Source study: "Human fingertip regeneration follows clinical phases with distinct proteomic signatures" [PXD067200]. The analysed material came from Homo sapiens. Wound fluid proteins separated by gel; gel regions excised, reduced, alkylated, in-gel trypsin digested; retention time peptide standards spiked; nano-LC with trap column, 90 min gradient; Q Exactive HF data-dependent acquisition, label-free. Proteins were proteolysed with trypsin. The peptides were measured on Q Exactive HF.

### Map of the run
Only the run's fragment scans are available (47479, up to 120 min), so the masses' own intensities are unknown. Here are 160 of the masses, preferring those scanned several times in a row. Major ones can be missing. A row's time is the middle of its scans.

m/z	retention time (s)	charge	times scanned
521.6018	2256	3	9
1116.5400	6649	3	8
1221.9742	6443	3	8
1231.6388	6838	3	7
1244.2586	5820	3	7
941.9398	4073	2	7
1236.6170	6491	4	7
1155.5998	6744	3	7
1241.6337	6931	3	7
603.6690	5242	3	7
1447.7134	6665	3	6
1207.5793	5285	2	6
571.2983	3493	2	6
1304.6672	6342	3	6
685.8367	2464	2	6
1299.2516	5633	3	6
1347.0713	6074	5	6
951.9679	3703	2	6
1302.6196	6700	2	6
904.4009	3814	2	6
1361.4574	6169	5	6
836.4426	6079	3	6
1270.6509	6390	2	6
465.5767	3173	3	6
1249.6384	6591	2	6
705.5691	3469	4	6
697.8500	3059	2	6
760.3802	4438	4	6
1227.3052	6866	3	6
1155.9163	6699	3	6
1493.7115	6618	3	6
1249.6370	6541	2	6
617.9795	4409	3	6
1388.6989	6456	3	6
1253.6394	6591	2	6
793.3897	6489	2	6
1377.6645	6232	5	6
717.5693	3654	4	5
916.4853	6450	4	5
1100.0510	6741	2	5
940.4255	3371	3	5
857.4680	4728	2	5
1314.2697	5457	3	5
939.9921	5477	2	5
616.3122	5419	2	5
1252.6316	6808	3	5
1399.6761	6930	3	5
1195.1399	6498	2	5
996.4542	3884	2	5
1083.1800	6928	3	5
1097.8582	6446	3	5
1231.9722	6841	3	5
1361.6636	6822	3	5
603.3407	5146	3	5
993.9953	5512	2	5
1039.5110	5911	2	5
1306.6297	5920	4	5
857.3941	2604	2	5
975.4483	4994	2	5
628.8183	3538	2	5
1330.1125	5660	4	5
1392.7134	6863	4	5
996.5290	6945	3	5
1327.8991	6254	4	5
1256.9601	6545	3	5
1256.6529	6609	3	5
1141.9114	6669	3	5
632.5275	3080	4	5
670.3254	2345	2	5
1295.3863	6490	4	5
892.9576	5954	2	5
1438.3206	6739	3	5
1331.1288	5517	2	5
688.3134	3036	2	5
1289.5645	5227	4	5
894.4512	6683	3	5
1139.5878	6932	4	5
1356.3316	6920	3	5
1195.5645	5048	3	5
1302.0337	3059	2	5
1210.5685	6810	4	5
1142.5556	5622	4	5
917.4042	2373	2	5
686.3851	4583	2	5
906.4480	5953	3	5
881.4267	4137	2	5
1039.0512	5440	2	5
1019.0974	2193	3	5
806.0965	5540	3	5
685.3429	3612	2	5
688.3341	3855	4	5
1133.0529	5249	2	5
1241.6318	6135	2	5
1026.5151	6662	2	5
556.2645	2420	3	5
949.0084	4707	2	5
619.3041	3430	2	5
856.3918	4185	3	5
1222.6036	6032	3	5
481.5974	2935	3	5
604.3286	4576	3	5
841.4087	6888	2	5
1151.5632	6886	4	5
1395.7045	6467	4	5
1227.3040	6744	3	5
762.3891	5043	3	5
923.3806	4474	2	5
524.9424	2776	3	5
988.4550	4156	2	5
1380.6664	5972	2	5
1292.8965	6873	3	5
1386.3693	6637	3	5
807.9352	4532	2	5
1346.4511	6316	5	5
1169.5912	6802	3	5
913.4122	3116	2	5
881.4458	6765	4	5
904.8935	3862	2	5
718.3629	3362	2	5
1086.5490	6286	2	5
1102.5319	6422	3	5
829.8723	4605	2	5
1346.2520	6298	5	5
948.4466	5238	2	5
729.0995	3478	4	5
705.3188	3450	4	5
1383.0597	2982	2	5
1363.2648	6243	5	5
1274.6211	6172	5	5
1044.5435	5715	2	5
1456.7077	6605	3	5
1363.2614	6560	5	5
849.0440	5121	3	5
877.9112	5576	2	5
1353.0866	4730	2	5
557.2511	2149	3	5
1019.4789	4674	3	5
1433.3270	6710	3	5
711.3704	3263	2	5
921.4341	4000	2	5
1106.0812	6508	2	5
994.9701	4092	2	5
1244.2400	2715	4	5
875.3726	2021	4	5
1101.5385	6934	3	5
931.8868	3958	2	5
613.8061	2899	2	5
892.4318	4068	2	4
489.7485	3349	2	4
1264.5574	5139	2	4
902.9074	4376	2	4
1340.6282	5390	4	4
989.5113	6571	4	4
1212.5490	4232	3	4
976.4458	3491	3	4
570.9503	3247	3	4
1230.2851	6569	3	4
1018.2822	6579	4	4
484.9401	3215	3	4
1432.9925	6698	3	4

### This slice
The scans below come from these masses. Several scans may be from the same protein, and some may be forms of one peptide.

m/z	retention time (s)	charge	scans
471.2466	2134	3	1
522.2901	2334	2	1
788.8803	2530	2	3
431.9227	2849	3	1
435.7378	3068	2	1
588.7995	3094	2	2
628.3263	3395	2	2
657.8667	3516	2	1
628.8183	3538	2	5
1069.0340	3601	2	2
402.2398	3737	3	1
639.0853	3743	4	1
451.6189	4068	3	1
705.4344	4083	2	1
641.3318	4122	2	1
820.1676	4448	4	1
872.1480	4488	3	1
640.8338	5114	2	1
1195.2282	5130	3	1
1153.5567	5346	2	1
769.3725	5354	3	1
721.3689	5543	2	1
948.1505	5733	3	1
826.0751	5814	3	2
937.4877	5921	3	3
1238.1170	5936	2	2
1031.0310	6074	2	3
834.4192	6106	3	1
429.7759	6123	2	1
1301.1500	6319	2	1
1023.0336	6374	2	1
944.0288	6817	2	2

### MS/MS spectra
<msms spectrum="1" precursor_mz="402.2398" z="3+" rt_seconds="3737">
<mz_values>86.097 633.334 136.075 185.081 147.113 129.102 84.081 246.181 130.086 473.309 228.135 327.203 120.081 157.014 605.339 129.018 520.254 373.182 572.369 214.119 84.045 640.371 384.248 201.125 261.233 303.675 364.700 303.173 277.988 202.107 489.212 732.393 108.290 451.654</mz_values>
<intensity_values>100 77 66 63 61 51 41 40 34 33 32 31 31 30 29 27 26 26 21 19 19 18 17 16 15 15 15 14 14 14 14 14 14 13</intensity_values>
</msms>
Labelled peaks:
ion	m/z
K-NH3 immonium	84.081
L/I immonium	86.097
F immonium	120.081
y1-H2O	129.102
y1-NH3	130.086
y1	147.113
internal-VN	214.119
internal-NL	228.135
y2	246.181
internal-LVN	327.203
b3	373.182
y4	473.309
b4	520.254
y5	572.369
a5	605.339
b5	633.334
b6	732.393
Suggested sequence: TDRFLVNLVK
Posterior probability: 0.99
Source protein: Afamin (AFM, P43652)

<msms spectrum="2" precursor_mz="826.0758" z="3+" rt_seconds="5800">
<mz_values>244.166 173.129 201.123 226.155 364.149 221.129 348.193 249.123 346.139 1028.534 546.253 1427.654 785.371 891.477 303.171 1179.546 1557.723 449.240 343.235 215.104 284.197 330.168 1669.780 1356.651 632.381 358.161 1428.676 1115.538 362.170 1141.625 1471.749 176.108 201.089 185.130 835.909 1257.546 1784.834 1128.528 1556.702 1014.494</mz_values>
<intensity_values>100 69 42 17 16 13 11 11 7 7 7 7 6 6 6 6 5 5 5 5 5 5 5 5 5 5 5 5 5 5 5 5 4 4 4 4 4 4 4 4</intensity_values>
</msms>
Labelled peaks:
ion	m/z
a2	173.129
internal-EA	201.089
b2	201.123
internal-DV	215.104
internal-FT-CO	221.129
y2-H2O	226.155
y2	244.166
internal-FT	249.123
internal-TDL	330.168
y3	343.235
internal-FTD-H2O	346.139
b3	348.193
internal-DLE	358.161
internal-FTD	364.149
b4	449.240
b5-H2O	546.253
y6	632.381
y15^2	835.909
y8	891.477
y18^2	1014.494
y9	1028.534
y10	1141.625
Suggested sequence: SLFTDLEAEN[Deamidated]DVLHC[Carbamidomethyl]VAFAVPK
Posterior probability: 0.80
Not ruled out: none of these 0.20
Source protein: Alpha-2-macroglobulin (A2M, P01023), if the peptide is right

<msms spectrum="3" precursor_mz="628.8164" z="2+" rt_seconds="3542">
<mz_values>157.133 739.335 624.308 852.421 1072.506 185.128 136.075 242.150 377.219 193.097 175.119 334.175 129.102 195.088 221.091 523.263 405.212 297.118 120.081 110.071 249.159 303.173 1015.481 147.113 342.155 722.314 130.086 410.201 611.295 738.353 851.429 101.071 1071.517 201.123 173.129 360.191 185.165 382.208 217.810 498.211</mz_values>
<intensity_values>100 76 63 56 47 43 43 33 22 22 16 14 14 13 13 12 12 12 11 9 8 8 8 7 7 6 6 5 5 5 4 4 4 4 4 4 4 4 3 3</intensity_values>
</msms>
Labelled peaks:
ion	m/z
Q immonium	101.071
Y immonium	136.075
a2	157.133
y1	175.119
b2	185.128
internal-GY-CO	193.097
internal-GY	221.091
b3	242.150
internal-IGY	334.175
a4	377.219
b4	405.212
y4	523.263
y5	624.308
y6-NH3	722.314
y6	739.335
y7	852.421
y8	1015.481
y9	1072.506
Suggested sequence: AIGYLN[Deamidated]TGYQR
Posterior probability: 0.99
Source protein: Alpha-2-macroglobulin (A2M, P01023)

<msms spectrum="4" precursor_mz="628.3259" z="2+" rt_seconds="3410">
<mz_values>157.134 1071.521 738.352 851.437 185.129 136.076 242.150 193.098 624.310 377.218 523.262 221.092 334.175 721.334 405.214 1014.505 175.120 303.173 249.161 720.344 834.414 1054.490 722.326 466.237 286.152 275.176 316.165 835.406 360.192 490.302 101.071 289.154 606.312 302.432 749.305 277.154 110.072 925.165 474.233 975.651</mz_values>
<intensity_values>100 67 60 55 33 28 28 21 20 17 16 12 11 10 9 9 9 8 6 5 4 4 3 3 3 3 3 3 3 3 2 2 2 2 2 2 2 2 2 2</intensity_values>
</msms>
Against scan 3, this peptide measures about 0.98 Da lighter. Shared peaks include scan 3's b2, b3, b4, y1, y4 and y5. Moved by the same mass: scan 3's y6 to 738.352, y7 to 851.437, y8 to 1014.505, y9 to 1071.521.
Labelled peaks:
ion	m/z
Q immonium	101.071
Y immonium	136.076
a2	157.134
y1	175.120
b2	185.129
internal-GY-CO	193.098
internal-GY	221.092
b3	242.150
internal-YL-CO	249.161
internal-YL	277.154
y2-NH3	286.152
internal-IGY	334.175
a4	377.218
b4	405.214
y3	466.237
y4	523.262
y5	624.310
y6-H2O	720.344
y6	738.352
y7-NH3	834.414
y7	851.437
y8	1014.505
y9-NH3	1054.490
y9	1071.521
Suggested sequence: AIGYLNTGYQR
Posterior probability: 0.99
Source protein: Alpha-2-macroglobulin (A2M, P01023)

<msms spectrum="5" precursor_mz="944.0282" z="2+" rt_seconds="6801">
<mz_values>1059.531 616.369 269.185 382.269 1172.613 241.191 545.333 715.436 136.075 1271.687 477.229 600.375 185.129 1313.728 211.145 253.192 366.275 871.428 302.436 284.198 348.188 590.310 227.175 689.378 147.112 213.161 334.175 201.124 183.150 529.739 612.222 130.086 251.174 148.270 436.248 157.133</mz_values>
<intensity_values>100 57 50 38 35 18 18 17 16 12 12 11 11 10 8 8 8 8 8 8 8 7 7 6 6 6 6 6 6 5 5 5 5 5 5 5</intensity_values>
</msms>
Labelled peaks:
ion	m/z
y1-NH3	130.086
Y immonium	136.075
y1	147.112
internal-LP-CO	183.150
y2-NH3	201.124
internal-LP	211.145
internal-VL	213.161
internal-LI	227.175
a2	241.191
b2-H2O	251.174
b2	269.185
internal-AVL	284.198
internal-YAV	334.175
b3	382.269
y5	477.229
b4	545.333
y6	590.310
b5	616.369
y7	689.378
b6	715.436
y11	1059.531
y12	1172.613
y13	1271.687
Suggested sequence: [Acetyl]-LLIYAVLPTGDVIGDSAK
Posterior probability: 0.90
Source protein: Alpha-2-macroglobulin (A2M, P01023)

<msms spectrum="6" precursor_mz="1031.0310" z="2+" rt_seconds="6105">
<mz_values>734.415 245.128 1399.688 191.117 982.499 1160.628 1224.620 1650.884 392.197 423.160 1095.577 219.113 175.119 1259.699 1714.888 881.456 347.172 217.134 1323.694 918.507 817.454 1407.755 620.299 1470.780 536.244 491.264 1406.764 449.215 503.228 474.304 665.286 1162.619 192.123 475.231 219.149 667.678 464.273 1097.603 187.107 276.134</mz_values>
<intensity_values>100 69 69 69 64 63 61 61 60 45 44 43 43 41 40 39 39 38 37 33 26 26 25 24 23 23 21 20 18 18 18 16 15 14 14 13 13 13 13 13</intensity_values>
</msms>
Labelled peaks:
ion	m/z
y1	175.119
internal-SV	187.107
a2	191.117
a2 13C	192.123
internal-PF-CO	217.134
b2	219.113
internal-PF	245.128
internal-FQ	276.134
b3	347.172
internal-PFF	392.197
y4	474.304
internal-PFFV	491.264
y6	734.415
y7-CH4SO	817.454
y7	881.456
y8-CH4SO	918.507
y8	982.499
y9	1095.577
y10-CH4SO	1160.628
y10	1224.620
y11-CH4SO	1259.699
y11	1323.694
y12-CH4SO	1406.764
y12	1470.780
y14-CH4SO	1650.884
y14	1714.888
Suggested sequence: AFQPFFVELTM[Oxidation]PYSVIR
Posterior probability: 0.99
Source protein: Alpha-2-macroglobulin (A2M, P01023) (or a close relative)

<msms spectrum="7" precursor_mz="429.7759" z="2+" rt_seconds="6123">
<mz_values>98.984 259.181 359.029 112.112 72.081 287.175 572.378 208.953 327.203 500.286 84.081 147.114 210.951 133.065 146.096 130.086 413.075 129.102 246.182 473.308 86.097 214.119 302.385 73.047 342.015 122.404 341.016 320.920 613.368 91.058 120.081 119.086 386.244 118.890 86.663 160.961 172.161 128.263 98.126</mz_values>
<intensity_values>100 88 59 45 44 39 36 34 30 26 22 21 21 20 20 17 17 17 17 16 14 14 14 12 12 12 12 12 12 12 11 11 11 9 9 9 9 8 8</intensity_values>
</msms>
Compared with scan 1, this peptide measures about 346.16 Da lighter. Recurring here: that scan's y1, y2, y4 and y5. Moved by the same mass: scan 1's b5 to 287.175 (b2 here).
Labelled peaks:
ion	m/z
V immonium	72.081
K-NH3 immonium	84.081
L/I immonium	86.097
F immonium	120.081
y1-H2O	129.102
y1-NH3	130.086
a1	146.096
y1	147.114
internal-VN	214.119
y2	246.182
a2	259.181
b2	287.175
internal-LVN	327.203
b3	386.244
y4	473.308
b4	500.286
y5	572.378
b5	613.368
Suggested sequence: [Delta:H(2)C(2)]-FLVNLVK
Posterior probability: 0.85
Not ruled out: none of these 0.15
Source protein: Afamin (AFM, P43652)

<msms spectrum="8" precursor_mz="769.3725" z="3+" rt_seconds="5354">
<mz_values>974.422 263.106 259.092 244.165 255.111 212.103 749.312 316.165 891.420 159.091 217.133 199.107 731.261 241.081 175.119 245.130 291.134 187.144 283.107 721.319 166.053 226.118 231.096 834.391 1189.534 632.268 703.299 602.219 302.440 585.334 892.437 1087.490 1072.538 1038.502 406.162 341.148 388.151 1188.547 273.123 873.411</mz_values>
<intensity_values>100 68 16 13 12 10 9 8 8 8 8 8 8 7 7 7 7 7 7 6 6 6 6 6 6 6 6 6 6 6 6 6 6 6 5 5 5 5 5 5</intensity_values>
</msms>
Labelled peaks:
ion	m/z
internal-FP-CO	217.133
internal-PQ	226.118
a2	231.096
b2-H2O	241.081
y2	244.165
internal-FP	245.130
b2	259.092
internal-PFA	316.165
b3-H2O	388.151
b3	406.162
internal-PFALGV	585.334
internal-PQTC[Carbamidomethyl]D	602.219
b5-H2O	632.268
b6-H2O	703.299
b6	721.319
internal-PQTC[Carbamidomethyl]DE	731.261
y6	749.312
b7	834.391
b8-H2O	873.411
b8	891.420
y8	974.422
y9	1087.490
y10	1188.547
Suggested sequence: EEFPFALGVQTLPQTC[Carbamidomethyl]DEPK
Posterior probability: 0.99
Source protein: Alpha-2-macroglobulin (A2M, P01023)

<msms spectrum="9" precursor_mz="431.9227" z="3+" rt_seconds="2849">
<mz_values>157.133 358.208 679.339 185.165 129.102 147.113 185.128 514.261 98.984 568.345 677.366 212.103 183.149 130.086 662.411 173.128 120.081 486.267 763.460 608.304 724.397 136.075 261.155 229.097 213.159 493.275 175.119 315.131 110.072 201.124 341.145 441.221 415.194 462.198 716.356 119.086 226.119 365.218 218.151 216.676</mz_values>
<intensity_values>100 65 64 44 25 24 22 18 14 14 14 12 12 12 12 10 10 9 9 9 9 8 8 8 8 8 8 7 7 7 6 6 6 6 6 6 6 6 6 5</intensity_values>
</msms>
Labelled peaks:
ion	m/z
y1-H2O	129.102
y1-NH3	130.086
y1	147.113
a2	185.165
b2	213.159
y2	261.155
y3	358.208
internal-DGK[Carbamidomethyl]G	415.194
y5	568.345
Suggested sequence: LVDGK[Carbamidomethyl]GVPIPNK
Posterior probability: 0.25
Not ruled out: LVD[Carbamidomethyl]GKGVPIPNK 0.10; none of these 0.65
The peaks do not settle the modification site.
Source protein: Alpha-2-macroglobulin (A2M, P01023) (or a close relative), if the peptide is right

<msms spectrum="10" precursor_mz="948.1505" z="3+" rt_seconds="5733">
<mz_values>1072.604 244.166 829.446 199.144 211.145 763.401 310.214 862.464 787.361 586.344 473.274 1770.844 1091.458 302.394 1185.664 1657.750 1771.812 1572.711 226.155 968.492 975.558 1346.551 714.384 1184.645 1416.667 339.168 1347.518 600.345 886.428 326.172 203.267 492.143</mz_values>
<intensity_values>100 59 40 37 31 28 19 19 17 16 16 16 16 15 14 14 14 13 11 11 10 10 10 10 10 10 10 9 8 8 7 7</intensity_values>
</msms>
Labelled peaks:
ion	m/z
b2	199.144
internal-PL	211.145
y2-H2O	226.155
y2	244.166
internal-PLV	310.214
internal-PLVY	473.274
y5	600.345
y6	763.401
y7	862.464
y8	975.558
y9	1072.604
b9	1091.458
y10	1185.664
b14	1657.750
b15	1770.844
Suggested sequence: VVSM[Oxidation]DENFH[Oxidation]PLNELIPLVYIQDPK
Posterior probability: 0.35
Not ruled out: none of these 0.65
Source protein: Alpha-2-macroglobulin (A2M, P01023), if the peptide is right

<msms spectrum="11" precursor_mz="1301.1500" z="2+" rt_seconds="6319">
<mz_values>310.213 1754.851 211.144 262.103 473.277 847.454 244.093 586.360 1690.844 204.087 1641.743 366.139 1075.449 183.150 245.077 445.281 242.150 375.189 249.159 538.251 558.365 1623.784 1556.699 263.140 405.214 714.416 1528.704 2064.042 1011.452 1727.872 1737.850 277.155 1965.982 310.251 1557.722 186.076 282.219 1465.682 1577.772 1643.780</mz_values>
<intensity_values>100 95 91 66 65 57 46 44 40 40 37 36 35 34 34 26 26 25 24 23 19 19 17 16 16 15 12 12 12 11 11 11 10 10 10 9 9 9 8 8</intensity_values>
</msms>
Labelled peaks:
ion	m/z
y2-H2O	244.093
y2-NH3	245.077
y2	262.103
internal-PLV	310.213
y3	375.189
internal-YIQ	405.214
internal-PLVY	473.277
y4	538.251
internal-PLVYI	586.360
internal-PLVYIQ	714.416
y7	847.454
b9-CH4SO	1011.452
b9	1075.449
b14	1641.743
b15-CH4SO	1690.844
b15	1754.851
b18	2064.042
Suggested sequence: VVSM[Oxidation]DENFHPLNELIPLVYIQD
Posterior probability: 0.85
Not ruled out: VVSMDENFH[Oxidation]PLNELIPLVYIQD 0.05
The peaks do not settle the modification site.
Source protein: Alpha-2-macroglobulin (A2M, P01023)

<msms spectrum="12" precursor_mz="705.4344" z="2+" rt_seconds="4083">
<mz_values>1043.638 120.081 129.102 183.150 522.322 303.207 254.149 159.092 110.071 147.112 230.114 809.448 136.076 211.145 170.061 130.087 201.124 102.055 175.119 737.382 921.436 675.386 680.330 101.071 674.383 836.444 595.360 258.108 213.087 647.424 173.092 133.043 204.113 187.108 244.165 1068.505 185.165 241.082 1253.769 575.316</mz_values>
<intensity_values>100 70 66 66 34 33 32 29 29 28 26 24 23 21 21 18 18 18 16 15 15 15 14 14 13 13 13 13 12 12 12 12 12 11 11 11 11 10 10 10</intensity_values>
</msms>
Labelled peaks:
ion	m/z
F immonium	120.081
a2	129.102
y1	175.119
b3	254.149
y8^2	522.322
y5	647.424
y8	1043.638
y10	1253.769
Suggested sequence: GVPIPNK[Carbamidomethyl]VIFIR
Posterior probability: 0.40
Not ruled out: none of these 0.60
Source protein: Alpha-2-macroglobulin (A2M, P01023), if the peptide is right

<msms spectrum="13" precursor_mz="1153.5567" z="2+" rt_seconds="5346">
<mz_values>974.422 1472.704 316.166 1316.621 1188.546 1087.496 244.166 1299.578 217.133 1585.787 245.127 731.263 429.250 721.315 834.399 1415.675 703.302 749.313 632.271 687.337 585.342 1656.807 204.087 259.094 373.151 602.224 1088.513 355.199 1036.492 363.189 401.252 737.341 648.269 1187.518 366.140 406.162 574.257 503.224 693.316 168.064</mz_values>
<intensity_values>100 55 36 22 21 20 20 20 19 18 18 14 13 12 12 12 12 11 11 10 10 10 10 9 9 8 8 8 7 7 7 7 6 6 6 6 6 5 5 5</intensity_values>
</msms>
The same neutral mass as scan 8, at another charge and at about the same time. The peaks in common include scan 8's b3, b6, b7, y2, y6, y8, y9 and y10.
Labelled peaks:
ion	m/z
internal-FP-CO	217.133
y2	244.166
internal-FP	245.127
b2	259.094
internal-PFA	316.166
y3-H2O	355.199
b3	406.162
internal-PFAL	429.250
b4	503.224
internal-PFALGV	585.342
internal-PQTC[Carbamidomethyl]D	602.224
b5-H2O	632.271
y5	648.269
b6-H2O	703.302
b6	721.315
internal-PQTC[Carbamidomethyl]DE	731.263
y6	749.313
b7	834.399
y8	974.422
y9	1087.496
y10	1188.546
y11-NH3	1299.578
y11	1316.621
y12	1415.675
y13	1472.704
y14	1585.787
y15	1656.807
Suggested sequence: EEFPFALGVQTLPQTC[Carbamidomethyl]DEPK
Posterior probability: 0.99
Source protein: Alpha-2-macroglobulin (A2M, P01023)

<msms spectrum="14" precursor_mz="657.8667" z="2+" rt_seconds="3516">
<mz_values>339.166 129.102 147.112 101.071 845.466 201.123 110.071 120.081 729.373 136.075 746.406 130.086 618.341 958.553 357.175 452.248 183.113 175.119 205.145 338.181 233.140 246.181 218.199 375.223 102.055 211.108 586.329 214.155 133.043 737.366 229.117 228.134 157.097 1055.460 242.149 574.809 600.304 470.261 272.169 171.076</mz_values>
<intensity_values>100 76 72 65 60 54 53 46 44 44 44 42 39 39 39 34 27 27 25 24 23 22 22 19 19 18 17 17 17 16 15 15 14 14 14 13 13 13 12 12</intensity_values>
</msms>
Labelled peaks:
ion	m/z
E immonium	102.055
y1-H2O	129.102
y1-NH3	130.086
y1	147.112
b2-NH3	211.108
b2	228.134
b3-H2O	339.166
b3	357.175
b4-H2O	452.248
b4	470.261
y6	618.341
y8	845.466
y9	958.553
Suggested sequence: INEILNSVEVGK
Posterior probability: 0.85
Not ruled out: none of these 0.15
Source protein: Dynein axonemal heavy chain 14 (DNAH14, Q0VDD8)

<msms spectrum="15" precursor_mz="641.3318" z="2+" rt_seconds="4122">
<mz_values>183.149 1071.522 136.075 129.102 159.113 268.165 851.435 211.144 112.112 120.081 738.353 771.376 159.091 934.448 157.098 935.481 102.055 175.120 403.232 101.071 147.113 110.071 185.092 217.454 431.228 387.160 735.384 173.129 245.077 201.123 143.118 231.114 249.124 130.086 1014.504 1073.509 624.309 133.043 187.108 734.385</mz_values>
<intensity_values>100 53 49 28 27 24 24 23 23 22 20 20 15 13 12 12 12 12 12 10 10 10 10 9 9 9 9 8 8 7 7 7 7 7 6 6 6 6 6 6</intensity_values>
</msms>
Relative to scan 4, the neutral mass is about 26.01 Da heavier. Recurring here: scan 4's y1, y5, y6, y7, y8 and y9. Shifted by that mass: scan 4's b2 to 211.144, b3 to 268.165, b4 to 431.228.
Labelled peaks:
ion	m/z
Q immonium	101.071
Y immonium	136.075
y1	175.120
a2	183.149
b2	211.144
b3	268.165
a4	403.232
b4	431.228
y5	624.309
y6	738.353
y7	851.435
y8	1014.504
y9	1071.522
Suggested sequence: [Delta:H(2)C(2)]-AIGYLNTGYQR
Posterior probability: 0.75
Not ruled out: none of these 0.25
Source protein: Alpha-2-macroglobulin (A2M, P01023), if the peptide is right

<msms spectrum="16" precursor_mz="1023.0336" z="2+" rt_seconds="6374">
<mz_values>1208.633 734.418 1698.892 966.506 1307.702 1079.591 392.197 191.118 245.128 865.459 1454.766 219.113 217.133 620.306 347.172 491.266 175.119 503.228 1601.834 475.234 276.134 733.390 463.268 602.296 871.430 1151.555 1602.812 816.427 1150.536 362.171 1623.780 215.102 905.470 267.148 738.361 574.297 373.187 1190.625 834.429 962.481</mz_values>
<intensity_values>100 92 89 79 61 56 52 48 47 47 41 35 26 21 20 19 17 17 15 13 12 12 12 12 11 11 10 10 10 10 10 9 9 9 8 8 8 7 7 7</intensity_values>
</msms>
Compared with scan 6, this peptide measures about 15.99 Da lighter. Recurring here: scan 6's b2, b3, y1 and y6. Shifted by that mass: scan 6's y7 to 865.459, y8 to 966.506, y9 to 1079.591, y10 to 1208.633, y11 to 1307.702.
Labelled peaks:
ion	m/z
y1	175.119
a2	191.118
internal-PF-CO	217.133
b2	219.113
internal-PF	245.128
internal-FQ	276.134
b3	347.172
internal-FQP	373.187
internal-PFF	392.197
internal-PFFV	491.266
internal-PFFVE	620.306
internal-PFFVEL	733.390
y6	734.418
b6	738.361
y7	865.459
y15-NH3^2	905.470
y8	966.506
y9	1079.591
y10-H2O	1190.625
y10	1208.633
y11	1307.702
y12	1454.766
y13	1601.834
y14	1698.892
Suggested sequence: AFQPFFVELTMPYSVIR
Posterior probability: 0.99
Source protein: Alpha-2-macroglobulin (A2M, P01023) (or a close relative)

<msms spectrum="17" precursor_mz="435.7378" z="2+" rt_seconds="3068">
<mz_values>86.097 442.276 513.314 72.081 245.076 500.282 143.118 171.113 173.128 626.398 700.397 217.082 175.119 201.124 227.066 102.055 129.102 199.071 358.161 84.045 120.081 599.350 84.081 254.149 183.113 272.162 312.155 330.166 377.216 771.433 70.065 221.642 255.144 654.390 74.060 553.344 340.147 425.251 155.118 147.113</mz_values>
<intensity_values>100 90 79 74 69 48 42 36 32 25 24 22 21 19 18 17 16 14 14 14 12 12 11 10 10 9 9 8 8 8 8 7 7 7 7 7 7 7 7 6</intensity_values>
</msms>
Labelled peaks:
ion	m/z
P immonium	70.065
V immonium	72.081
L/I immonium	86.097
a1	102.055
internal-VA-CO	143.118
internal-VA	171.113
y1	175.119
a2	217.082
y4^2	221.642
b2-H2O	227.066
b2	245.076
a3	330.166
b3-H2O	340.147
b3	358.161
y4-NH3	425.251
y4	442.276
y5	513.314
y6	626.398
Suggested sequence: [Acetyl]-SDIAPVAR
Posterior probability: 0.80
Not ruled out: none of these 0.20
Source protein: Alpha-2-macroglobulin (A2M, P01023), if the peptide is right

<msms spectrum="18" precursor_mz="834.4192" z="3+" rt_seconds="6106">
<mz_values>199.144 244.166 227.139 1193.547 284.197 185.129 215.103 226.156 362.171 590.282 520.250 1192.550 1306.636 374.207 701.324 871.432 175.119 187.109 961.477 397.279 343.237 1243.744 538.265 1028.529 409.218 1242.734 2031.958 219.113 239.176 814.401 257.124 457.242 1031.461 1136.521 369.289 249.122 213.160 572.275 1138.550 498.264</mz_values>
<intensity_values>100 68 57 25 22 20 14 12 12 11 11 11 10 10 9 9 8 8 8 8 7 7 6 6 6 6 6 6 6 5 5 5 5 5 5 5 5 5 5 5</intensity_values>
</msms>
Labelled peaks:
ion	m/z
internal-DV-CO	187.109
a2	199.144
internal-VL	213.160
internal-DV	215.103
internal-AF	219.113
y2-H2O	226.156
b2	227.139
y2	244.166
internal-FT	249.122
y3	343.237
b3	374.207
b4-H2O	457.242
b5-H2O	572.275
b5	590.282
b7-H2O	814.401
y9	1028.529
Suggested sequence: [Delta:H(2)C(2)]-SLFTDLEAENDVLHC[Carbamidomethyl]VAFAVPK
Posterior probability: 0.35
Not ruled out: none of these 0.65
Source protein: Alpha-2-macroglobulin (A2M, P01023), if the peptide is right

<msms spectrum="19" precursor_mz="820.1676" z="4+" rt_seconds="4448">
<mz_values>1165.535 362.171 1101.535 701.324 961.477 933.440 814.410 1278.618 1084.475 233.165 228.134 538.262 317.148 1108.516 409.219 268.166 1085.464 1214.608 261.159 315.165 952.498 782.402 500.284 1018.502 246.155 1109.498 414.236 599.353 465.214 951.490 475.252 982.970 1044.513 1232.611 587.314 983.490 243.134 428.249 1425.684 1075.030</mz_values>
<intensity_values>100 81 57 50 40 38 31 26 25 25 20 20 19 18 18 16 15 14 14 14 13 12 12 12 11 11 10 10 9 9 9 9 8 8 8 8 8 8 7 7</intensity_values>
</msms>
Labelled peaks:
ion	m/z
b3-H2O	268.166
internal-SVQ	315.165
y9^3	362.171
b4	414.236
internal-SVQL	428.249
internal-PAFLA	500.284
internal-PAFLAV	599.353
y16^2	933.440
y17^2	982.970
y18^2	1018.502
y19^2	1075.030
y9	1084.475
y22^2	1232.611
Suggested sequence: VSVQLEASPAFLAVPVEKEQAPHC[Carbamidomethyl]IC[Carbamidomethyl]ANGR
Posterior probability: 0.60
Not ruled out: none of these 0.40
Source protein: Alpha-2-macroglobulin (A2M, P01023), if the peptide is right

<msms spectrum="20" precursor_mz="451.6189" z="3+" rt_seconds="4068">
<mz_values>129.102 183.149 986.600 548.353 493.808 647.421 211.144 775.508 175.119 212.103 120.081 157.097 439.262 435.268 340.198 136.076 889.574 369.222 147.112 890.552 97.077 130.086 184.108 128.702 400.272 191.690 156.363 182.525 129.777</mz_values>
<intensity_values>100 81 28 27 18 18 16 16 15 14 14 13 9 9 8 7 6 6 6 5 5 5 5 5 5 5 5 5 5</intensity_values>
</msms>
Labelled peaks:
ion	m/z
F immonium	120.081
a2	129.102
b2	157.097
y1	175.119
internal-PI-CO	183.149
internal-PN-CO	184.108
internal-PI	211.144
internal-PN	212.103
internal-PNK	340.198
y3	435.268
internal-PNKV	439.262
y8^2	493.808
y4	548.353
y5	647.421
y6	775.508
y7	889.574
y8	986.600
Suggested sequence: GVPIPNKVIFIR
Posterior probability: 0.99
Source protein: Alpha-2-macroglobulin (A2M, P01023)

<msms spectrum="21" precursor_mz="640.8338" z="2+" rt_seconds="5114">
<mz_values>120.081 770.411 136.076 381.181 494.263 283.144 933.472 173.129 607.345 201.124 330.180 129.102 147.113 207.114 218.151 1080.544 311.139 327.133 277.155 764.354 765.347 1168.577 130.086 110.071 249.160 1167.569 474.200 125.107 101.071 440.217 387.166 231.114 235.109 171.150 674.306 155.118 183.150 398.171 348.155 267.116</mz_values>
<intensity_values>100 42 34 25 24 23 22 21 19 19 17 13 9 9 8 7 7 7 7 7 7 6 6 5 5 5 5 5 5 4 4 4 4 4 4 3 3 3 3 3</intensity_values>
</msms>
Labelled peaks:
ion	m/z
F immonium	120.081
y1-H2O	129.102
y1-NH3	130.086
Y immonium	136.076
y1	147.113
a2	173.129
b2	201.124
internal-SF-CO	207.114
y2	218.151
internal-SF	235.109
internal-YL-CO	249.160
internal-YL	277.155
internal-FY-CO	283.144
internal-FY	311.139
internal-YY	327.133
b3-H2O	330.180
y3	381.181
internal-SFY	398.171
internal-YYL	440.217
internal-FYY	474.200
y4	494.263
y5	607.345
b5	674.306
y6	770.411
y7	933.472
y8	1080.544
y9	1167.569
y9 13C	1168.577
Suggested sequence: LSFYYLIM[Dioxidation]AK
Posterior probability: 0.90
Source protein: Alpha-2-macroglobulin (A2M, P01023)

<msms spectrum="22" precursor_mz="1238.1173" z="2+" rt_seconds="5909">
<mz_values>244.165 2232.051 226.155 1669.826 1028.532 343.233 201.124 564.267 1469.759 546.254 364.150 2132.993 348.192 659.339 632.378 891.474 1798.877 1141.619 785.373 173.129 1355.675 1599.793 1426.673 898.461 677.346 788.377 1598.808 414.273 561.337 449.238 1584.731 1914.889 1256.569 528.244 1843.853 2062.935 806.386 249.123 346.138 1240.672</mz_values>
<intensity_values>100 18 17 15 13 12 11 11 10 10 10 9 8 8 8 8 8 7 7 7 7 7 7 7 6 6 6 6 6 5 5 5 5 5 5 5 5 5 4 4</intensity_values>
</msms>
Labelled peaks:
ion	m/z
a2	173.129
b2	201.124
y2-H2O	226.155
y2	244.165
internal-FT	249.123
y3	343.233
internal-FTD-H2O	346.138
b3	348.192
internal-FTD	364.150
y4	414.273
b4	449.238
b5-H2O	546.254
y5	561.337
b5	564.267
y6	632.378
b6-H2O	659.339
b6	677.346
b7-H2O	788.377
b7	806.386
y8	891.474
y9	1028.532
y10	1141.619
y11	1240.672
y13	1469.759
b14	1584.731
y14	1598.808
y15	1669.826
y16	1798.877
b16	1843.853
b17	1914.889
b19	2132.993
b20	2232.051
Suggested sequence: SLFTDLEAENDVLHC[Carbamidomethyl]VAFAVPK
Posterior probability: 0.99
Source protein: Alpha-2-macroglobulin (A2M, P01023)

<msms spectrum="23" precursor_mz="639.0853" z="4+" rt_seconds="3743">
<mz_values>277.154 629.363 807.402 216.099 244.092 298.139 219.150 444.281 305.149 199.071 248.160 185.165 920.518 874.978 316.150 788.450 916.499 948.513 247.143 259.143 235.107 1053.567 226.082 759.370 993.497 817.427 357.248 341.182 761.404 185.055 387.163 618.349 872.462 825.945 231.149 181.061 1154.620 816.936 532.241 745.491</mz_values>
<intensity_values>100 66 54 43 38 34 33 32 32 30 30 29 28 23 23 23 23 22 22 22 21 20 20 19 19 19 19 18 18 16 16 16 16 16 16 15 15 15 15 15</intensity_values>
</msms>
Labelled peaks:
ion	m/z
a2	216.099
b2-H2O	226.082
b2	244.092
internal-DSL-H2O	298.139
internal-DSL	316.150
y6	629.363
y14-NH3^2	816.936
y15^2	874.978
y8	920.518
y16^2	948.513
Suggested sequence: NEDSLVFVQTDK[Carbamidomethyl]SIYKPGQTVK
Posterior probability: 0.30
Not ruled out: NEDSLVFVQTD[Carbamidomethyl]KSIYKPGQTVK 0.10; none of these 0.60
The peaks do not settle the modification site.
Source protein: Alpha-2-macroglobulin (A2M, P01023), if the peptide is right

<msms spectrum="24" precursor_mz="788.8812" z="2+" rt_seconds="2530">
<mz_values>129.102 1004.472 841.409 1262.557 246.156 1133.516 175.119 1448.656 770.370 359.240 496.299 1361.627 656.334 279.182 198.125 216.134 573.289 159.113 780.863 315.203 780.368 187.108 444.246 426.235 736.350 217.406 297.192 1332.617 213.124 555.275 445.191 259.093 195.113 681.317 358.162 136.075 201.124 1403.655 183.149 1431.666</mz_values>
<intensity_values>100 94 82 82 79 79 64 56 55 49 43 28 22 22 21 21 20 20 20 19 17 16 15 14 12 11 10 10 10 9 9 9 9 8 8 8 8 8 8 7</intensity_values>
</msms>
Labelled peaks:
ion	m/z
y1	175.119
precursor-NH3^2	780.368
precursor-NH3^2 13C	780.863
y11	1262.557
y12	1448.656
Suggested sequence: KWLC[Carbamidomethyl]NDQIDAGTR
Posterior probability: 0.30
Not ruled out: none of these 0.70

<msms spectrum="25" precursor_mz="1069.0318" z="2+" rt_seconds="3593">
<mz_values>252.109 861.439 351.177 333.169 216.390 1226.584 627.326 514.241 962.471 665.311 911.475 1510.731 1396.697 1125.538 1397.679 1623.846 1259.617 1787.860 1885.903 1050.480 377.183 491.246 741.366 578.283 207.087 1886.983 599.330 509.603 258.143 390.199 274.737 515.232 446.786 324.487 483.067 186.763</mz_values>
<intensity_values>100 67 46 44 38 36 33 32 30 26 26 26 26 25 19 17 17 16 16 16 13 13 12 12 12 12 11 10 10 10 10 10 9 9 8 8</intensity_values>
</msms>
Labelled peaks:
ion	m/z
b2	252.109
y2-H2O	258.143
b3-H2O	333.169
b3	351.177
internal-NVY	377.183
y3	390.199
y4	491.246
b4	514.241
y5	578.283
a5	599.330
b5	627.326
y6	665.311
b6	741.366
y8	861.439
b8	911.475
y9	962.471
y10	1125.538
y11	1226.584
b11-NH3	1259.617
y13	1396.697
y14	1510.731
y15	1623.846
Suggested sequence: HNVYINGITYTPVSSTNEK
Posterior probability: 0.99
Source protein: Alpha-2-macroglobulin (A2M, P01023)

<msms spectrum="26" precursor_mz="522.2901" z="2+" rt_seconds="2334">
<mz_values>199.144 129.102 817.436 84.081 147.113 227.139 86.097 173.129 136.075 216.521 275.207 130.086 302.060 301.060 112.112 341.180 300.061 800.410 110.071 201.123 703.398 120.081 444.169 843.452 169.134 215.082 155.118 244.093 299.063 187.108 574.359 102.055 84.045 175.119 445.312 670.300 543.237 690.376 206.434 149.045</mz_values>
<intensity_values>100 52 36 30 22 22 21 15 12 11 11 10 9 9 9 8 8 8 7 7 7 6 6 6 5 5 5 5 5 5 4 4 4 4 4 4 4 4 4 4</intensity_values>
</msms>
Labelled peaks:
ion	m/z
E-H2O immonium	84.045
K-NH3 immonium	84.081
L/I immonium	86.097
E immonium	102.055
y1-H2O	129.102
y1-NH3	130.086
y1	147.113
a2	199.144
b2	227.139
internal-NE	244.093
y2	275.207
b3	341.180
internal-NEEA	444.169
y4	445.312
y5	574.359
b6	670.300
y6	703.398
y7-NH3	800.410
y7	817.436
Suggested sequence: [Delta:H(2)C(2)]-SLNEEAVKK
Posterior probability: 0.75
Not ruled out: none of these 0.25
Source protein: Alpha-2-macroglobulin (A2M, P01023), if the peptide is right

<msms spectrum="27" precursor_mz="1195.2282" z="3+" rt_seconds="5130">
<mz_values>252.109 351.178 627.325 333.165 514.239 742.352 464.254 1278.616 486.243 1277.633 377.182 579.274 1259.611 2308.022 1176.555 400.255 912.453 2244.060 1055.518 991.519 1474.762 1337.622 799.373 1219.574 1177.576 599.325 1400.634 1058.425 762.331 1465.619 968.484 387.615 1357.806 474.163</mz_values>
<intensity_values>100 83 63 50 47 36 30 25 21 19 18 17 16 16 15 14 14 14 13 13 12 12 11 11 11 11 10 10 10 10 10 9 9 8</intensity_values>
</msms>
Compared with scan 25, the neutral mass is about 1446.61 Da heavier. The peaks in common include that scan's b2, b3, b4 and b5.
Labelled peaks:
ion	m/z
b2	252.109
b3-H2O	333.165
b3	351.178
internal-NVY	377.182
y4-CH4SO	400.255
y4	464.254
a4	486.243
b4	514.239
y5	579.274
b5	627.325
b6	742.352
b7	799.373
b8	912.453
y8	968.484
y9	1055.518
b10	1176.555
b11-H2O	1259.611
b11	1277.633
y12-CH4SO	1400.634
Suggested sequence: HNVYIN[Deamidated]GITYTPVSSTNEKDMYSFLEDM[Oxidation]GLK
Posterior probability: 0.90
Source protein: Alpha-2-macroglobulin (A2M, P01023)

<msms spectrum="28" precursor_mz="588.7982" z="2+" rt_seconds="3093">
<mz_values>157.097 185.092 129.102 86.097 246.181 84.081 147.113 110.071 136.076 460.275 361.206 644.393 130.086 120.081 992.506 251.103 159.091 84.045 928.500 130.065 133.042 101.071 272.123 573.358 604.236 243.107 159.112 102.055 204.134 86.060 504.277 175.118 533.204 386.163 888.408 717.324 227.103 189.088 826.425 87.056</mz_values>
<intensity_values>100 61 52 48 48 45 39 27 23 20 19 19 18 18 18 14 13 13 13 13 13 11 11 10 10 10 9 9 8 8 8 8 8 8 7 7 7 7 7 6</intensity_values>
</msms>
Labelled peaks:
ion	m/z
K-NH3 immonium	84.081
a1	86.060
L/I immonium	86.097
N immonium	87.056
y1-H2O	129.102
y1-NH3	130.086
y1	147.113
a2	157.097
b2	185.092
y2	246.181
b3	272.123
y3	361.206
b4	386.163
y4	460.275
b5	533.204
y5	573.358
b6	604.236
y6	644.393
b7	717.324
y9	992.506
Suggested sequence: [Delta:H(2)C(2)]-SASNM[Oxidation]AIVDVK
Posterior probability: 0.85
Not ruled out: none of these 0.15
Source protein: Alpha-2-macroglobulin (A2M, P01023)

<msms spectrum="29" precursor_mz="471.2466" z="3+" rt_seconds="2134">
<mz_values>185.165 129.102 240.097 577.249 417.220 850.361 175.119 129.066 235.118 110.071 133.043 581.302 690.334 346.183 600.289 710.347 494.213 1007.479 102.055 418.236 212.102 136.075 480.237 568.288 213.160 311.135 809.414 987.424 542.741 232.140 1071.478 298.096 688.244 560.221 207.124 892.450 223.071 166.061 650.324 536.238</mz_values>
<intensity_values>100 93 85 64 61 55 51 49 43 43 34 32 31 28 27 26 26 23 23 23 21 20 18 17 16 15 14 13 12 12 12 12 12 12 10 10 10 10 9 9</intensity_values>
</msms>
Labelled peaks:
ion	m/z
E immonium	102.055
Y immonium	136.075
y1	175.119
a2	185.165
b2	213.160
y3	418.236
y8^2	536.238
y9-CH4SO^2	568.288
y4	581.302
y9^2	600.289
y5	710.347
y6	809.414
y7-CH4SO	892.450
y8-CH4SO	1007.479
y8	1071.478
Suggested sequence: LVKDM[Oxidation]VEYKDR
Posterior probability: 0.99
Source protein: Afamin (AFM, P43652)
Likely co-fragmented peptide: EQAPHC[Carbamidomethyl]IC[Carbamidomethyl]ANGR (3+), giving y2 232.140, y3 346.183, y4 417.220, y5 577.249, y6 690.334, y7 850.361, y8 987.424

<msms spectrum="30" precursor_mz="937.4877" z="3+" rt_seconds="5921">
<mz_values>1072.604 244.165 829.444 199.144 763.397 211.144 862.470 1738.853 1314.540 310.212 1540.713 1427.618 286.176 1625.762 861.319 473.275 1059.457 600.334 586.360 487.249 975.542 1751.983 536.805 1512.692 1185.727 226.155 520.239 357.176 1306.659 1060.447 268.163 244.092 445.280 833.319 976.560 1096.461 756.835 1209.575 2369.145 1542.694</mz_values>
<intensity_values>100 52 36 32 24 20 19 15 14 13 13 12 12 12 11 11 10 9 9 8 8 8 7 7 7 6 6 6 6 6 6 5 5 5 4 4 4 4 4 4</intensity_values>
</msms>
Labelled peaks:
ion	m/z
b2	199.144
internal-PL	211.144
y2-H2O	226.155
internal-EN	244.092
y2	244.165
b3-H2O	268.163
b3	286.176
internal-PLV	310.212
internal-LNE	357.176
internal-PLVY	473.275
y4	487.249
internal-YIQD	520.239
y9^2	536.805
internal-PLVYI	586.360
y5	600.334
b13^2	756.835
y6	763.397
y7	862.470
y8	975.542
b9	1059.457
y9	1072.604
y22^2	1306.659
b13	1512.692
b14	1625.762
b15	1738.853
y15	1751.983
Suggested sequence: VVSMDENFHPLNELIPLVYIQDPK
Posterior probability: 0.99
Source protein: Alpha-2-macroglobulin (A2M, P01023)

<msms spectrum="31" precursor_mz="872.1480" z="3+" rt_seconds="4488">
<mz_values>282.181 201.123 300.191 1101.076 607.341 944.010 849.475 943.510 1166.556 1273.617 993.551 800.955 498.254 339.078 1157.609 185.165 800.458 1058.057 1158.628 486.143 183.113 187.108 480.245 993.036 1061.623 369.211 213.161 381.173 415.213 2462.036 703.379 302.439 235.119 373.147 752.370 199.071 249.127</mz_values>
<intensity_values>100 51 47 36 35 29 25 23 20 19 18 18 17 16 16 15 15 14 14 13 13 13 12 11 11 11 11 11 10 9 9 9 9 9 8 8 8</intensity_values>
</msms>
Labelled peaks:
ion	m/z
b2-H2O	183.113
b2	201.123
b3-H2O	282.181
b3	300.191
b5-H2O	498.254
b9	943.510
y17^2	993.036
y20^2	1157.609
Suggested sequence: SIVTDLVSQMDPHGRRTIFVLTK selected as M+1
Posterior probability: 0.60
Not ruled out: none of these 0.40
Source protein: Dynamin-like GTPase OPA1, mitochondrial (OPA1, O60313), if the peptide is right

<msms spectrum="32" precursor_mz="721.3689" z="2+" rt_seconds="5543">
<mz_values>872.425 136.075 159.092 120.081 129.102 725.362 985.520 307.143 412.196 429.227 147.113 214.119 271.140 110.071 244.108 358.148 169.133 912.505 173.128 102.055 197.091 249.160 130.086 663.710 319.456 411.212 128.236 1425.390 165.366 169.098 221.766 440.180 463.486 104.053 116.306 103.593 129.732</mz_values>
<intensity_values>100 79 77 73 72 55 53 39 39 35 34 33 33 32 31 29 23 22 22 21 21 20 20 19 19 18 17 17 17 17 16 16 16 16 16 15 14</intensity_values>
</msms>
Labelled peaks:
ion	m/z
F immonium	120.081
y1-H2O	129.102
y1-NH3	130.086
y1	147.113
W immonium	159.092
b2-NH3	197.091
b2	214.119
internal-GW	244.108
b3	271.140
y2	307.143
internal-NGW	358.148
y6	725.362
y7	872.425
y8	985.520
Suggested sequence: VNGWIFGTFLC[Carbamidomethyl]K
Posterior probability: 0.99
Source protein: C-X-C chemokine receptor type 1 (CXCR1, P25024) (or a close relative)

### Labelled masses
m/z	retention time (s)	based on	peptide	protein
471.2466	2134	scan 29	LVKDM[Oxidation]VEYKDR	AFM
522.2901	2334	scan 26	[Delta:H(2)C(2)]-SLNEEAVKK (uncertain)	A2M, if the peptide is right
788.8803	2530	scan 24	KWLC[Carbamidomethyl]NDQIDAGTR (only a guess)	-
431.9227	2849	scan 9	LVDGK[Carbamidomethyl]GVPIPNK (only a guess)	A2M (or a close relative), if the peptide is right
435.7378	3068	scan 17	[Acetyl]-SDIAPVAR (uncertain)	A2M, if the peptide is right
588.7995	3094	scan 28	[Delta:H(2)C(2)]-SASNM[Oxidation]AIVDVK	A2M
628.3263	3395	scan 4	AIGYLNTGYQR	A2M
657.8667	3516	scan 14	INEILNSVEVGK	DNAH14
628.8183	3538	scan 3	AIGYLN[Deamidated]TGYQR	A2M
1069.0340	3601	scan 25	HNVYINGITYTPVSSTNEK	A2M
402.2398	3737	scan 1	TDRFLVNLVK	AFM
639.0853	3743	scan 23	NEDSLVFVQTDK[Carbamidomethyl]SIYKPGQTVK (only a guess)	A2M, if the peptide is right
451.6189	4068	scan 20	GVPIPNKVIFIR	A2M
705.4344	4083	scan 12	GVPIPNK[Carbamidomethyl]VIFIR (only a guess)	A2M, if the peptide is right
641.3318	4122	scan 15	[Delta:H(2)C(2)]-AIGYLNTGYQR (uncertain)	A2M, if the peptide is right
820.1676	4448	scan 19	VSVQLEASPAFLAVPVEKEQAPHC[Carbamidomethyl]IC[Carbamidomethyl]ANGR (uncertain)	A2M, if the peptide is right
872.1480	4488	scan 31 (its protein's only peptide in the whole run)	SIVTDLVSQMDPHGRRTIFVLTK selected as M+1 (uncertain)	OPA1, if the peptide is right (rests on one peptide)
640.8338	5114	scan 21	LSFYYLIM[Dioxidation]AK	A2M
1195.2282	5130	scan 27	HNVYIN[Deamidated]GITYTPVSSTNEKDMYSFLEDM[Oxidation]GLK	A2M
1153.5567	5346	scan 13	EEFPFALGVQTLPQTC[Carbamidomethyl]DEPK	A2M
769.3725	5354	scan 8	EEFPFALGVQTLPQTC[Carbamidomethyl]DEPK	A2M
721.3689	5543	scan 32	VNGWIFGTFLC[Carbamidomethyl]K	CXCR1 (or a close relative)
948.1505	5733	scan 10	VVSM[Oxidation]DENFH[Oxidation]PLNELIPLVYIQDPK (only a guess)	A2M, if the peptide is right
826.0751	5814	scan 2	SLFTDLEAEN[Deamidated]DVLHC[Carbamidomethyl]VAFAVPK (uncertain)	A2M, if the peptide is right
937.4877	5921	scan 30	VVSMDENFHPLNELIPLVYIQDPK	A2M
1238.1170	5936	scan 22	SLFTDLEAENDVLHC[Carbamidomethyl]VAFAVPK	A2M
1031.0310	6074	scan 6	AFQPFFVELTM[Oxidation]PYSVIR	A2M (or a close relative)
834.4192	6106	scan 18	[Delta:H(2)C(2)]-SLFTDLEAENDVLHC[Carbamidomethyl]VAFAVPK (only a guess)	A2M, if the peptide is right
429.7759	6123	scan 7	[Delta:H(2)C(2)]-FLVNLVK	AFM
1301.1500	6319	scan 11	VVSM[Oxidation]DENFHPLNELIPLVYIQD (site uncertain)	A2M
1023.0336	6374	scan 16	AFQPFFVELTMPYSVIR	A2M (or a close relative)
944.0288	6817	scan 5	[Acetyl]-LLIYAVLPTGDVIGDSAK	A2M

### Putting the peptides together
- Scans 1, 7 and 29: 3 peptides of Afamin (AFM, P43652). These scans cover residues 66-76 and 547-556 of its 599 residues.
- Scans 3, 4, 5, 6, 8, 11, 13, 16, 20, 21, 22, 25, 27, 28 and 30: 12 peptides of Alpha-2-macroglobulin (A2M, P01023). These scans cover residues 72-93, 148-171, 376-387, 493-502, 540-557, 646-676, 788-804, 1004-1014, 1337-1356 and 1374-1384 of its 1474 residues. 1 of the peptides could also come from a close relative. Scans 2, 9, 10, 12, 15, 17, 18, 19, 23 and 26 may belong here too.